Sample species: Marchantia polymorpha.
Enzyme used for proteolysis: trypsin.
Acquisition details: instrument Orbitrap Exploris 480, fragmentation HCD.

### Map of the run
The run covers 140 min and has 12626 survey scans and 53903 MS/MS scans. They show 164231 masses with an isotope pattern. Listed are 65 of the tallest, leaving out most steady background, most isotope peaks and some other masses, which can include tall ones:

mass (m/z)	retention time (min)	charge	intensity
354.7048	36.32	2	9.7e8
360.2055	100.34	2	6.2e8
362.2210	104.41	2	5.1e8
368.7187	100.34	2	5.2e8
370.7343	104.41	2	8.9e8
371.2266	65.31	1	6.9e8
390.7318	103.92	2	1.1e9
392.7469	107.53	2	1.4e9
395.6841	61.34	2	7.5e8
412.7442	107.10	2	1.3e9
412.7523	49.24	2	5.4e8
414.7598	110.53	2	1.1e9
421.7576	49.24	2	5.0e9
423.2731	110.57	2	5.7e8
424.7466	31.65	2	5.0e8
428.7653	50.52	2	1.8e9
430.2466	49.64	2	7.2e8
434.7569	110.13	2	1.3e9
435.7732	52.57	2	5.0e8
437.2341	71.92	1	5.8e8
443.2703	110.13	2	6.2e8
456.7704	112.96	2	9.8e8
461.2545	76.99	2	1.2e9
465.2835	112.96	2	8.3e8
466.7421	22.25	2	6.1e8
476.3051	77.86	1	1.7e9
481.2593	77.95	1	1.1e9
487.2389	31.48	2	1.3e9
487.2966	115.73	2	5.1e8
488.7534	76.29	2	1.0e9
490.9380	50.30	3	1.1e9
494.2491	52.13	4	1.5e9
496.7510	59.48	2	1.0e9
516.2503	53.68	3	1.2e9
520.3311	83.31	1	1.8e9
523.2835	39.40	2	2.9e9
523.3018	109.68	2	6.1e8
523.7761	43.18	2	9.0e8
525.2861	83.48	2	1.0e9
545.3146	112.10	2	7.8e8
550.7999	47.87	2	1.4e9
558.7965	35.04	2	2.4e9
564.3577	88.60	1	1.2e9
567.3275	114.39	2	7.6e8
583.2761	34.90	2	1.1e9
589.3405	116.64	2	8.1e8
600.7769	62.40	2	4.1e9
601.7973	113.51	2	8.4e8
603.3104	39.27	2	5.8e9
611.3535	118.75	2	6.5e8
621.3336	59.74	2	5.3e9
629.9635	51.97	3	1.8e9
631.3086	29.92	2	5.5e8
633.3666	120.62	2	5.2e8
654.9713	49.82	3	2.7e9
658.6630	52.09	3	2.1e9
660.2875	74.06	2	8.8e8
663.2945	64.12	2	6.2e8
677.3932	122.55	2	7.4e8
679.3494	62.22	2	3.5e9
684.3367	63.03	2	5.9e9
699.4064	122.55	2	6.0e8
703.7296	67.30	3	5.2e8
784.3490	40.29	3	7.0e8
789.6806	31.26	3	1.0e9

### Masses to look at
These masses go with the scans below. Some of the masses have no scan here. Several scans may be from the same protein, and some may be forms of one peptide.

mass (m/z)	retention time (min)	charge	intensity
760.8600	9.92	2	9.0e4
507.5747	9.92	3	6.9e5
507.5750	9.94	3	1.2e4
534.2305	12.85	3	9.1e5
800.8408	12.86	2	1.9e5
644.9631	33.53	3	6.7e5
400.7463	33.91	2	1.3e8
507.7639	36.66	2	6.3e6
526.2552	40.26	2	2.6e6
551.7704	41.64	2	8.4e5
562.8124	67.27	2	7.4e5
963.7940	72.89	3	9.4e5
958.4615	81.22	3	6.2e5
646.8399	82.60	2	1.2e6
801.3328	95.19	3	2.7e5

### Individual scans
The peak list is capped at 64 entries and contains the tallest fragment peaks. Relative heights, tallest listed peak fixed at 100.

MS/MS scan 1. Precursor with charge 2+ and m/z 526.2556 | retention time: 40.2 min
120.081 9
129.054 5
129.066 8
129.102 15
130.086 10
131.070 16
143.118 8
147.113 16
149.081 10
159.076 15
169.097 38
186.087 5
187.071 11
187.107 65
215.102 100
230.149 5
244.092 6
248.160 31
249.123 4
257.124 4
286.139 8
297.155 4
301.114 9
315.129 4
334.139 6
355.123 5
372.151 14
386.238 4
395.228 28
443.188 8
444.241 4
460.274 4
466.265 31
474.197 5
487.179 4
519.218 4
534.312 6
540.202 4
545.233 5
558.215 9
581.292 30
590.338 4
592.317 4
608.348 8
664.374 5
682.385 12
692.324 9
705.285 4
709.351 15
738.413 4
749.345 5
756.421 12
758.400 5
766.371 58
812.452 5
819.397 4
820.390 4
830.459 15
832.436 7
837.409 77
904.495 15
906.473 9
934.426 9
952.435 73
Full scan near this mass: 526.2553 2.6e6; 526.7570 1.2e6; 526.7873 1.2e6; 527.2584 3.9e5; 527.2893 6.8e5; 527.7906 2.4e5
Best match: VDAGQDAFTK (near certain)
Peak identities: 120.081 [immonium F], 129.066 [int(AG)], 129.102 [y1-H2O], 130.086 [y1-NH3], 147.113 [y1], 159.076 [int(DA-CO)], 186.087 [int(GQ)], 187.071 [int(DA)], 187.107 [a2], 215.102 [b2], 230.149 [y2-H2O], 244.092 [int(QD)], 248.160 [y2], 249.123 [int(FT)], 257.124 [int(AGQ)], 286.139 [b3], 301.114 [int(GQD)], 315.129 [int(QDA)], 334.139 [int(DAF)], 372.151 [int(DAGQ)], 395.228 [y3], 466.265 [y4], 581.292 [y5], 692.324 [y6-NH3], 709.351 [y6], 749.345 [y7-NH3], 766.371 [y7], 819.397 [y8-H2O], 837.409 [y8], 934.426 [y9-H2O], 952.435 [y9]

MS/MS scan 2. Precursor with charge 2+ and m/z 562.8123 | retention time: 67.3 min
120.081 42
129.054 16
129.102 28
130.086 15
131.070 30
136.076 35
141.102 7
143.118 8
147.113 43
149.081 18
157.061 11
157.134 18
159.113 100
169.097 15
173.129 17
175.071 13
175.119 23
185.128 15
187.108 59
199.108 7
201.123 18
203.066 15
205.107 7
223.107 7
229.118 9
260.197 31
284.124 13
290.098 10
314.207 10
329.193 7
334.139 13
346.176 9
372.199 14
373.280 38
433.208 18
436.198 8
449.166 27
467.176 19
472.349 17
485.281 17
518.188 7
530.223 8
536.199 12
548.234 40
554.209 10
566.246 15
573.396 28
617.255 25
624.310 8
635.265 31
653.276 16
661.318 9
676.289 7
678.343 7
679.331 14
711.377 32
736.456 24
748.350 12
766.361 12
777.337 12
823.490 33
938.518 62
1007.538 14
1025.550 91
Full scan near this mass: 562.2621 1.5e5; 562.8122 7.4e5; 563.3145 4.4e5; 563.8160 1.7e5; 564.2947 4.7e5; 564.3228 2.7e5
Best match: VSDSYTVILK (near certain)
Peak identities: 129.102 [y1-H2O], 130.086 [y1-NH3], 136.076 [immonium Y], 147.113 [y1], 159.113 [a2], 169.097 [b2-H2O], 173.129 [int(TV-CO)], 175.071 [int(SD-CO)], 187.108 [b2], 201.123 [int(TV)], 203.066 [int(SD)], 260.197 [y2], 284.124 [b3-H2O], 290.098 [int(SDS)], 314.207 [int(TVI)], 373.280 [y3], 467.176 [int(DSYT)], 472.349 [y4], 573.396 [y5], 635.265 [b6-H2O], 653.276 [b6], 736.456 [y6], 823.490 [y7], 938.518 [y8], 1007.538 [y9-H2O], 1025.550 [y9]

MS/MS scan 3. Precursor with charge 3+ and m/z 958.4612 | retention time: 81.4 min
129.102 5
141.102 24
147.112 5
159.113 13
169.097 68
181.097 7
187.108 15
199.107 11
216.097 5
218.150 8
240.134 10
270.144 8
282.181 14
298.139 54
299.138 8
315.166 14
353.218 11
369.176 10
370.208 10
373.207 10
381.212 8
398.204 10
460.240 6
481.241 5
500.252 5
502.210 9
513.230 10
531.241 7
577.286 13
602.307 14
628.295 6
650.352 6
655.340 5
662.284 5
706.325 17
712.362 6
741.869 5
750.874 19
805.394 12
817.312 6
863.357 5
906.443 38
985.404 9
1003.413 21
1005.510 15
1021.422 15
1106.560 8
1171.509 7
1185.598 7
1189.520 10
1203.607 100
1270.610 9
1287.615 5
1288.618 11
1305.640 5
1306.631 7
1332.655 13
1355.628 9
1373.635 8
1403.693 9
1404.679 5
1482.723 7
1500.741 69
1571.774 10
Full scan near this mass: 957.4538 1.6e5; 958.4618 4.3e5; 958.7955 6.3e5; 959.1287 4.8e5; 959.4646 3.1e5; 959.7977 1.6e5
Best match: SVQSEMGGSSAPALAPAEPTVTVETEEAK (near certain)
Peak identities: 129.102 [y1-H2O], 147.112 [y1], 159.113 [a2], 169.097 [b2-H2O], 181.097 [int(PT-H2O)], 187.108 [b2], 199.107 [int(PT)], 216.097 [int(QS)], 218.150 [y2], 240.134 [int(APA)], 282.181 [int(PAL)], 298.139 [b3-NH3], 315.166 [b3], 353.218 [int(APAL)], 369.176 [int(APAE)], 513.230 [b5-H2O], 531.241 [b5], 577.286 [y5], 602.307 [y11 2+], 662.284 [b6], 706.325 [y6], 741.869 [y14-H2O 2+], 750.874 [y14 2+], 805.394 [y7], 863.357 [b9], 906.443 [y8], 1003.413 [b11-H2O], 1005.510 [y9], 1021.422 [b11], 1106.560 [y10], 1171.509 [b13-H2O], 1185.598 [y11-H2O], 1189.520 [b13], 1203.607 [y11], 1332.655 [y12], 1355.628 [b15-H2O], 1373.635 [b15], 1403.693 [y13], 1482.723 [y14-H2O], 1500.741 [y14], 1571.774 [y15]

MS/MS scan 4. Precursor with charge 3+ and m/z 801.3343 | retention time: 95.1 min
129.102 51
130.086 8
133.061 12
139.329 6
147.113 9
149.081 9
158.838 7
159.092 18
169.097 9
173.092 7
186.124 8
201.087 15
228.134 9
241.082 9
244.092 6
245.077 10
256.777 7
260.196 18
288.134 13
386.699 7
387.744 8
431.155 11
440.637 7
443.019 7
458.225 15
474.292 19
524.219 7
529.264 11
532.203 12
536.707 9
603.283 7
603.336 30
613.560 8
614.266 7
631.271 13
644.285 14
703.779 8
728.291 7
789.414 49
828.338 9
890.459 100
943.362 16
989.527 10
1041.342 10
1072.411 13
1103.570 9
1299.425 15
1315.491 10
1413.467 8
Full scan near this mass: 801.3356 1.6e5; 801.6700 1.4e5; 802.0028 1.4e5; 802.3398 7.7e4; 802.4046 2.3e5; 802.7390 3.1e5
Best match: AEKEADS(+79.97)DDEENVTWEDVLK (near certain)
Peak identities: 129.102 [y1-H2O], 130.086 [y1-NH3], 147.113 [y1], 159.092 [immonium W], 173.092 [a2], 201.087 [b2], 244.092 [int(EN)], 245.077 [int(DE)], 260.196 [y2], 288.134 [int(TW)], 386.699 [y6-NH3 2+], 431.155 [int(WED)], 458.225 [b4], 474.292 [y4], 529.264 [b5], 532.203 [int(TWED)], 536.707 [b10-H3PO4 2+], 603.336 [y5], 644.285 [b6], 789.414 [y6], 828.338 [b8-H3PO4], 890.459 [y7], 943.362 [b9-H3PO4], 989.527 [y8], 1041.342 [b9], 1072.411 [b10-H3PO4], 1103.570 [y9], 1299.425 [b11], 1315.491 [b12-H3PO4], 1413.467 [b12]

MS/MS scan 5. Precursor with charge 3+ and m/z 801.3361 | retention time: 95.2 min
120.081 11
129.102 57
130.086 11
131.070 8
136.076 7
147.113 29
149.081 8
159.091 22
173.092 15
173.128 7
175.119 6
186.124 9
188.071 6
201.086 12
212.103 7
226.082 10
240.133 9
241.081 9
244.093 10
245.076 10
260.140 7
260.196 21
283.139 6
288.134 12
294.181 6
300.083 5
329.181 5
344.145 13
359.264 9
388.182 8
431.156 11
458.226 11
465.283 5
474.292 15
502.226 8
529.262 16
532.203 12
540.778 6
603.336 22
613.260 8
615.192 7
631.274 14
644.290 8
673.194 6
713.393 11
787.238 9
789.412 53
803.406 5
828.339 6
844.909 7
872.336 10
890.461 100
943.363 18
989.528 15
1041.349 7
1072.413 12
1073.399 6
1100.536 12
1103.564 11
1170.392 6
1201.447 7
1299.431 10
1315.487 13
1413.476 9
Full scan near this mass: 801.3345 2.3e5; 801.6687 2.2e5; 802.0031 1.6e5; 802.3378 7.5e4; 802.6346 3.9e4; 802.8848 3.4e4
Same precursor as scan 4 and at about the same time. Recurring here: that scan's y1, y2, y4, y5, y6, y7, y8 and y9.
Best match: AEKEADS(+79.97)DDEENVTWEDVLK (near certain)
Peak identities: 129.102 [y1-H2O], 130.086 [y1-NH3], 147.113 [y1], 159.091 [immonium W], 173.092 [a2], 201.086 [b2], 226.082 [int(EN-H2O)], 244.093 [int(EN)], 245.076 [int(DE)], 260.140 [int(TW-CO)], 260.196 [y2], 288.134 [int(TW)], 329.181 [b3], 344.145 [int(EDV)], 359.264 [y3], 431.156 [int(WED)], 458.226 [b4], 474.292 [y4], 529.262 [b5], 532.203 [int(TWED)], 603.336 [y5], 644.290 [b6], 789.412 [y6], 828.339 [b8-H3PO4], 890.461 [y7], 943.363 [b9-H3PO4], 989.528 [y8], 1041.349 [b9], 1072.413 [b10-H3PO4], 1103.564 [y9], 1170.392 [b10], 1201.447 [b11-H3PO4], 1299.431 [b11], 1315.487 [b12-H3PO4], 1413.476 [b12]

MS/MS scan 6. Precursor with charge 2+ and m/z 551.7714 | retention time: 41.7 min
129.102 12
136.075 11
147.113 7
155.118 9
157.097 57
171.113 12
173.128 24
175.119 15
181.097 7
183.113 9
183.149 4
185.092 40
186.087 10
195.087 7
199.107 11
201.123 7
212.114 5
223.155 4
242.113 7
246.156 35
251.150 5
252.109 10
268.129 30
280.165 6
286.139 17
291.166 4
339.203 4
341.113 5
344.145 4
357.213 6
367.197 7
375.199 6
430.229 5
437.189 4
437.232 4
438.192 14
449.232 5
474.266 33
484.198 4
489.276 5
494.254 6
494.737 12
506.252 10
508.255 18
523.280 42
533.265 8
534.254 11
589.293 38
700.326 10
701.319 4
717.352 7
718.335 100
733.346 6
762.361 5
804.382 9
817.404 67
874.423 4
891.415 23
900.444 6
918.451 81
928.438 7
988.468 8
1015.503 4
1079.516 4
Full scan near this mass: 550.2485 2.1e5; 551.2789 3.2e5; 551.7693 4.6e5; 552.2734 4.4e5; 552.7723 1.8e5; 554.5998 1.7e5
Best match: SPTVQ(+0.98)DVEAR (near certain)
Peak identities: 157.097 [a2], 171.113 [int(PT-CO)], 173.128 [int(TV-CO)], 175.119 [y1], 181.097 [int(PT-H2O)], 183.113 [int(TV-H2O)], 185.092 [b2], 199.107 [int(PT)], 201.123 [int(TV)], 246.156 [y2], 268.129 [b3-H2O], 286.139 [b3], 344.145 [int(VQ(+0.98)D)], 367.197 [b4-H2O], 375.199 [y3], 474.266 [y4], 508.255 [y9 2+], 589.293 [y5], 700.326 [y6-H2O], 718.335 [y6], 817.404 [y7], 900.444 [y8-H2O], 918.451 [y8], 1015.503 [y9]

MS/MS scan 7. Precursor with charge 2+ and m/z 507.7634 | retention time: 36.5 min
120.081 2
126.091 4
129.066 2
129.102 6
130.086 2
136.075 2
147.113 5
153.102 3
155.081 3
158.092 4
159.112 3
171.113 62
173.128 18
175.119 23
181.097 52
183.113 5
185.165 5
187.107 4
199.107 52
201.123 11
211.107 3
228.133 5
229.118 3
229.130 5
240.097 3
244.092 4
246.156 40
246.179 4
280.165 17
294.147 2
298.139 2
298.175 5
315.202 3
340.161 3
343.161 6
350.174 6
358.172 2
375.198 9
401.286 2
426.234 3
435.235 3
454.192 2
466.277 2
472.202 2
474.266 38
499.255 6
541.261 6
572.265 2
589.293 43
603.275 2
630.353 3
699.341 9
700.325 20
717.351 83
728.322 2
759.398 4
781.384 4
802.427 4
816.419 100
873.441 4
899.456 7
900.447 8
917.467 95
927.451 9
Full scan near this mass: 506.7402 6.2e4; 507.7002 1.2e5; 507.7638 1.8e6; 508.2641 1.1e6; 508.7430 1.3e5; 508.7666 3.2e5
Compared with scan 6, the neutral mass is about 88.02 Da lighter. Shared peaks include that scan's y1, y2, y3, y4 and y5.
Best match: PTVQDVEAR (near certain)
Peak identities: 158.092 [y1-NH3], 171.113 [a2], 173.128 [int(TV-CO)], 175.119 [y1], 181.097 [b2-H2O], 183.113 [int(TV-H2O)], 199.107 [b2], 201.123 [int(TV)], 211.107 [int(VE-H2O)], 228.133 [int(VQ)], 229.118 [int(VE)], 229.130 [y2-NH3], 244.092 [int(QD)], 246.156 [y2], 280.165 [b3-H2O], 298.175 [b3], 343.161 [int(VQD)], 350.174 [y6-H2O 2+], 358.172 [y3-NH3], 375.198 [y3], 426.234 [b4], 472.202 [int(QDVE)], 474.266 [y4], 499.255 [p-NH3 2+], 541.261 [b5], 572.265 [y5-NH3], 589.293 [y5], 699.341 [y6-H2O], 700.325 [y6-NH3], 717.351 [y6], 816.419 [y7], 899.456 [y8-H2O], 900.447 [y8-NH3], 917.467 [y8]

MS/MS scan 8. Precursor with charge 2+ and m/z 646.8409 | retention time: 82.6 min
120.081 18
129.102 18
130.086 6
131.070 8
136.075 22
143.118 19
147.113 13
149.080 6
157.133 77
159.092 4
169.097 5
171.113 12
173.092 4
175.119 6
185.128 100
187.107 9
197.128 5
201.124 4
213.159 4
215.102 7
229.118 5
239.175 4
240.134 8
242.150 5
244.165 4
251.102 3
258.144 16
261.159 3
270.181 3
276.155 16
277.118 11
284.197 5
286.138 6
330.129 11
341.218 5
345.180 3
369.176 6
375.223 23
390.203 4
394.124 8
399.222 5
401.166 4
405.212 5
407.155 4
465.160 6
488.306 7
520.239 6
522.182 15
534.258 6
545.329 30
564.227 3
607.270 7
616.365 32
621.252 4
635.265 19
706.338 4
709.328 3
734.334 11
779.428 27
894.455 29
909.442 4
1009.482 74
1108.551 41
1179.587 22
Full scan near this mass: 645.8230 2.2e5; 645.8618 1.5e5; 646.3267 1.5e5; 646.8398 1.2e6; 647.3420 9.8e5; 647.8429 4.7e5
Best match: LAVDDYAGLVEK (near certain)
Peak identities: 129.102 [y1-H2O], 130.086 [y1-NH3], 136.075 [immonium Y], 143.118 [int(AV-CO)], 147.113 [y1], 157.133 [a2], 171.113 [int(AV)], 185.128 [b2], 187.107 [int(VD-CO)], 201.124 [int(VE-CO)], 213.159 [int(LV)], 215.102 [int(VD)], 229.118 [int(VE)], 242.150 [int(AGL)], 258.144 [y2-H2O], 270.181 [int(GLV)], 276.155 [y2], 284.197 [b3], 286.138 [int(AVD)], 330.129 [int(VDD)], 341.218 [int(AGLV)], 375.223 [y3], 394.124 [int(DDY)], 399.222 [b4], 401.166 [int(AVDD)], 405.212 [int(YAGL)], 407.155 [int(DYAG)], 465.160 [int(DDYA)], 488.306 [y4], 545.329 [y5], 616.365 [y6], 779.428 [y7], 894.455 [y8], 1009.482 [y9], 1108.551 [y10], 1179.587 [y11]

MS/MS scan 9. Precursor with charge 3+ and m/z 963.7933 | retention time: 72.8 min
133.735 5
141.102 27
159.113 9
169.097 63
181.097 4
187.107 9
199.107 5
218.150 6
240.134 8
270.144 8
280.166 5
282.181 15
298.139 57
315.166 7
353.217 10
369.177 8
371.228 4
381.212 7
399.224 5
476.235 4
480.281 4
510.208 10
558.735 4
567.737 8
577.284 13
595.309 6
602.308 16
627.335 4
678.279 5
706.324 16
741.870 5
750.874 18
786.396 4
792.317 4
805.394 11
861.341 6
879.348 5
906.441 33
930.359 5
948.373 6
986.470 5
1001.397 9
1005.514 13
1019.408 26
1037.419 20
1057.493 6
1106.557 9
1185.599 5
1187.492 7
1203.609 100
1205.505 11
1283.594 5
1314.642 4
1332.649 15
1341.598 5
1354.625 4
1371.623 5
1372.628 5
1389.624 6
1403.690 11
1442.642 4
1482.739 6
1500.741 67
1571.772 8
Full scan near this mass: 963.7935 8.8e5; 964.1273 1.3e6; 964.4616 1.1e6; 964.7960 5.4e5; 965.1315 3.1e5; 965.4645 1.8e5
Against scan 3, the neutral mass is about 16.00 Da heavier. Shared peaks include that scan's y10, y11, y11 2+, y12, y13, y14, y14 2+ and y15. Shifted by that mass: scan 3's b6 to 678.279, b9 to 879.348, b11 to 1037.419, b13 to 1205.505, b15 to 1389.624.
Best match: SVQSEM(+15.99)GGSSAPALAPAEPTVTVETEEAK (near certain)
Peak identities: 159.113 [a2], 169.097 [b2-H2O], 181.097 [int(PT-H2O)], 187.107 [b2], 199.107 [int(PT)], 218.150 [y2], 240.134 [int(APA)], 282.181 [int(PAL)], 298.139 [b3-NH3], 315.166 [b3], 353.217 [int(APAL)], 369.177 [int(APAE)], 399.224 [int(PTVT)], 476.235 [y4], 577.284 [y5], 595.309 [int(PAEPTV)], 602.308 [y11 2+], 627.335 [int(PTVTVE)], 678.279 [b6], 706.324 [y6], 741.870 [y14-H2O 2+], 750.874 [y14 2+], 786.396 [y15 2+], 792.317 [b8], 805.394 [y7], 861.341 [b9-H2O], 879.348 [b9], 906.441 [y8], 948.373 [b10-H2O], 1005.514 [y9], 1019.408 [b11-H2O], 1037.419 [b11], 1106.557 [y10], 1185.599 [y11-H2O], 1187.492 [b13-H2O], 1203.609 [y11], 1205.505 [b13], 1314.642 [y12-H2O], 1332.649 [y12], 1371.623 [b15-H2O], 1372.628 [b15-H2O iso1], 1389.624 [b15], 1403.690 [y13], 1482.739 [y14-H2O], 1500.741 [y14], 1571.772 [y15]

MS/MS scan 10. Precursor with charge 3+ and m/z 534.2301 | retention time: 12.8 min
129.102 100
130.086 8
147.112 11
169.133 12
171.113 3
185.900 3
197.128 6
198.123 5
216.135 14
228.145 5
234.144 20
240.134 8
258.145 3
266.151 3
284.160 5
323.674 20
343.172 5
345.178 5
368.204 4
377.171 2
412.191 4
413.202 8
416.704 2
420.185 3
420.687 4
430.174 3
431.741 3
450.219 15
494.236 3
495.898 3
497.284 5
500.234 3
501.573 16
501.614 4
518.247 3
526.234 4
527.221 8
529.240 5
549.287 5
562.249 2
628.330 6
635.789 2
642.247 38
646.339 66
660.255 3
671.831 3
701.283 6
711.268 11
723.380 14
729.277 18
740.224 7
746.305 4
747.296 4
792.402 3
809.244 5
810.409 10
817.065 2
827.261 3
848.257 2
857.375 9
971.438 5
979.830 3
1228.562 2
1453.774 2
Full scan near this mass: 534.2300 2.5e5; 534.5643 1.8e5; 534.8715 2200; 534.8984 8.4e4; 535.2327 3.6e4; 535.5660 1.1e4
Best match: RADS(+79.97)DDSKPVSESK (near certain)
Peak identities: 129.102 [y1-H2O], 130.086 [y1-NH3], 147.112 [y1], 169.133 [int(PV-CO)], 197.128 [int(PV)], 216.135 [y2-H2O], 228.145 [b2], 234.144 [y2], 266.151 [int(PVS-H2O)], 284.160 [int(PVS)], 323.674 [y6 2+], 343.172 [b3], 345.178 [y3-H2O], 412.191 [b4-H3PO4], 413.202 [int(PVSE)], 450.219 [y4], 500.234 [int(PVSES)], 501.573 [p-H3PO4 3+], 527.221 [b5-H3PO4], 549.287 [y5], 628.330 [y6-H2O], 642.247 [b6-H3PO4], 646.339 [y6], 729.277 [b7-H3PO4], 740.224 [b6], 809.244 [b7-H2O], 827.261 [b7], 857.375 [b8-H3PO4]

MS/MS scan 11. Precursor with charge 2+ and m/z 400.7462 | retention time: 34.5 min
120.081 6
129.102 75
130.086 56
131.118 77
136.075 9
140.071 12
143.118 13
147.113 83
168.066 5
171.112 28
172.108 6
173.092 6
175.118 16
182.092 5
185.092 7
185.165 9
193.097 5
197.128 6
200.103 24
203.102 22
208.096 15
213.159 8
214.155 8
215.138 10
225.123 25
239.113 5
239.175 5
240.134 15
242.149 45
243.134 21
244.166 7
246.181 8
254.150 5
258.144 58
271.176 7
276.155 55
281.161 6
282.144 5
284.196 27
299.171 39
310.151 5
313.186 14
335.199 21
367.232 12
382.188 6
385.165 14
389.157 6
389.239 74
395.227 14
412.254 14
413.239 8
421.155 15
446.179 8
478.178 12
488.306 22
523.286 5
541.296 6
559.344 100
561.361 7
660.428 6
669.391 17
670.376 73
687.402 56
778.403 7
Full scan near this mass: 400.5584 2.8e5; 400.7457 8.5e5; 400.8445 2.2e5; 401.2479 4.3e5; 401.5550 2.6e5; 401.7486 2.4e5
Best match: IQAVIEK (near certain)
Peak identities: 129.102 [y1-H2O], 130.086 [y1-NH3], 143.118 [int(AV-CO)], 147.113 [y1], 171.112 [int(AV)], 172.108 [int(QA-CO)], 185.165 [int(VI-CO)], 200.103 [int(QA)], 213.159 [int(VI)], 214.155 [a2], 215.138 [int(IE-CO)], 225.123 [b2-NH3], 242.149 [b2], 243.134 [int(IE)], 258.144 [y2-H2O], 276.155 [y2], 284.196 [int(AVI)], 299.171 [int(QAV)], 313.186 [b3], 335.199 [y6-H2O 2+], 389.239 [y3], 395.227 [b4-NH3], 412.254 [b4], 413.239 [int(AVIE)], 488.306 [y4], 559.344 [y5], 669.391 [y6-H2O], 670.376 [y6-NH3], 687.402 [y6]

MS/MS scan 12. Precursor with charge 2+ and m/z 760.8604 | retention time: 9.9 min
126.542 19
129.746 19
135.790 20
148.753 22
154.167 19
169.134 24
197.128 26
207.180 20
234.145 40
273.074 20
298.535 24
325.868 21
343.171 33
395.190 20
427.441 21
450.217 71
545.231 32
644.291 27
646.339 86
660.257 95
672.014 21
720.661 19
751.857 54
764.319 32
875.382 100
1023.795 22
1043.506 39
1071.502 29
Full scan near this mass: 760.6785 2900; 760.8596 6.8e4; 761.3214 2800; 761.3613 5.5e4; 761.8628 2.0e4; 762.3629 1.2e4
Compared with scan 10, this peptide measures about 79.96 Da lighter. The peaks in common include scan 10's b3, y2, y4 and y6. Shifted by that mass: scan 10's b6 to 660.257.
Best match: RADSDDSKPVSESK (very likely)
Peak identities: 169.134 [int(PV-CO)], 197.128 [int(PV)], 234.145 [y2], 343.171 [b3], 450.217 [y4], 545.231 [b5], 644.291 [b12 2+], 646.339 [y6], 660.257 [b6], 751.857 [p-H2O 2+], 875.382 [b8], 1043.506 [a10], 1071.502 [b10]

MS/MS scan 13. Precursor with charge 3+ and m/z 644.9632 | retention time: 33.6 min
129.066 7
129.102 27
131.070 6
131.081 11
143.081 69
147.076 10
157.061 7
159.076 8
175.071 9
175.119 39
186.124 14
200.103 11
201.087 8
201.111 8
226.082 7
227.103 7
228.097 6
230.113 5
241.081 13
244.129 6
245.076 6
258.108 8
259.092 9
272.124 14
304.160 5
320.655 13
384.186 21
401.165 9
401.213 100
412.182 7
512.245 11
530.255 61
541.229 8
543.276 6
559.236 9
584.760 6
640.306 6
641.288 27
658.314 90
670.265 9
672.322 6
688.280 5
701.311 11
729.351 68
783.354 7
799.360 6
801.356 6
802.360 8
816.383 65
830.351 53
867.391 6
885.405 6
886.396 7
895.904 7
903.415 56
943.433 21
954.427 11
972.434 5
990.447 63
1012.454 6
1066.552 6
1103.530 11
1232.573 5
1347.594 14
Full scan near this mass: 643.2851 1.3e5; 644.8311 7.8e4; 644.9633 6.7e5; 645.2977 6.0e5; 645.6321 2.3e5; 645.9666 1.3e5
Best match: AAEEGKDELSSSAQEPER (near certain)
Peak identities: 131.081 [int(SA-CO)], 143.081 [b2], 147.076 [int(SS-CO)], 157.061 [int(SS-H2O)], 159.076 [int(SA)], 175.071 [int(SS)], 175.119 [y1], 186.124 [int(GK)], 200.103 [int(AQ)], 201.087 [int(AE)], 201.111 [y3 2+], 227.103 [int(EP)], 230.113 [int(QE-CO)], 241.081 [int(EE-H2O)], 244.129 [a3], 245.076 [int(DE)], 258.108 [int(QE)], 259.092 [int(EE)], 272.124 [b3], 304.160 [y2], 320.655 [y5-H2O 2+], 384.186 [y3-NH3], 401.165 [b4], 401.213 [y3], 512.245 [y4-H2O], 530.255 [y4], 640.306 [y5-H2O], 641.288 [y5-NH3], 658.314 [y5], 701.311 [b7], 729.351 [y6], 799.360 [y7-NH3], 802.360 [a8], 816.383 [y7], 830.351 [b8], 885.405 [y8-H2O], 886.396 [y8-NH3], 895.904 [y16 2+], 903.415 [y8], 943.433 [b9], 972.434 [y9-H2O], 990.447 [y9], 1012.454 [b10-H2O], 1103.530 [y10], 1232.573 [y11], 1347.594 [y12]

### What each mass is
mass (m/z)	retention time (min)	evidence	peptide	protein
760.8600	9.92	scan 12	RADSDDSKPVSESK	Nuclear/nucleolar GTPase 2 (A0A176VU66)
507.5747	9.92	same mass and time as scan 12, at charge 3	RADSDDSKPVSESK	Nuclear/nucleolar GTPase 2 (A0A176VU66)
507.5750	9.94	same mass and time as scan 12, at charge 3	RADSDDSKPVSESK	Nuclear/nucleolar GTPase 2 (A0A176VU66)
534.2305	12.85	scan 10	RADS(+79.97)DDSKPVSESK	Nuclear/nucleolar GTPase 2 (A0A176VU66)
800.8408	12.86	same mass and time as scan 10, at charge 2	RADS(+79.97)DDSKPVSESK	Nuclear/nucleolar GTPase 2 (A0A176VU66)
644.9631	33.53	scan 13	AAEEGKDELSSSAQEPER	non-specific serine/threonine protein kinase (A0AAF6ASL2)
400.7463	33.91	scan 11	IQAVIEK	Carbonic anhydrase (A0AAF6BPH0)
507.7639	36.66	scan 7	PTVQDVEAR	Carbonic anhydrase (A0AAF6BPH0)
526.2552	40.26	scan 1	VDAGQDAFTK	Nuclear/nucleolar GTPase 2 (A0A176VU66)
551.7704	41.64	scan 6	SPTVQ(+0.98)DVEAR	Carbonic anhydrase (A0AAF6BPH0)
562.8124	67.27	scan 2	VSDSYTVILK	Nuclear/nucleolar GTPase 2 (A0A176VU66)
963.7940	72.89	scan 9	SVQSEM(+15.99)GGSSAPALAPAEPTVTVETEEAK	Nuclear/nucleolar GTPase 2 (A0A176VU66)
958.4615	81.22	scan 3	SVQSEMGGSSAPALAPAEPTVTVETEEAK	Nuclear/nucleolar GTPase 2 (A0A176VU66)
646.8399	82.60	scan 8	LAVDDYAGLVEK	Nuclear/nucleolar GTPase 2 (A0A176VU66)
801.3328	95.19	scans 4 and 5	AEKEADS(+79.97)DDEENVTWEDVLK	Nuclear/nucleolar GTPase 2 (A0A176VU66)

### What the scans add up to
- Scans 1, 2, 3, 4, 5, 8, 9, 10 and 12: 6 peptides of Nuclear/nucleolar GTPase 2 (AXG93_4343s1040, A0A176VU66). These scans cover residues 98-107, 148-169 and 558-620 of its 643 residues.
- Scans 6, 7 and 11: 3 peptides of Carbonic anhydrase (Mp_6g07320, A0AAF6BPH0). These scans cover residues 2-18 of its 254 residues.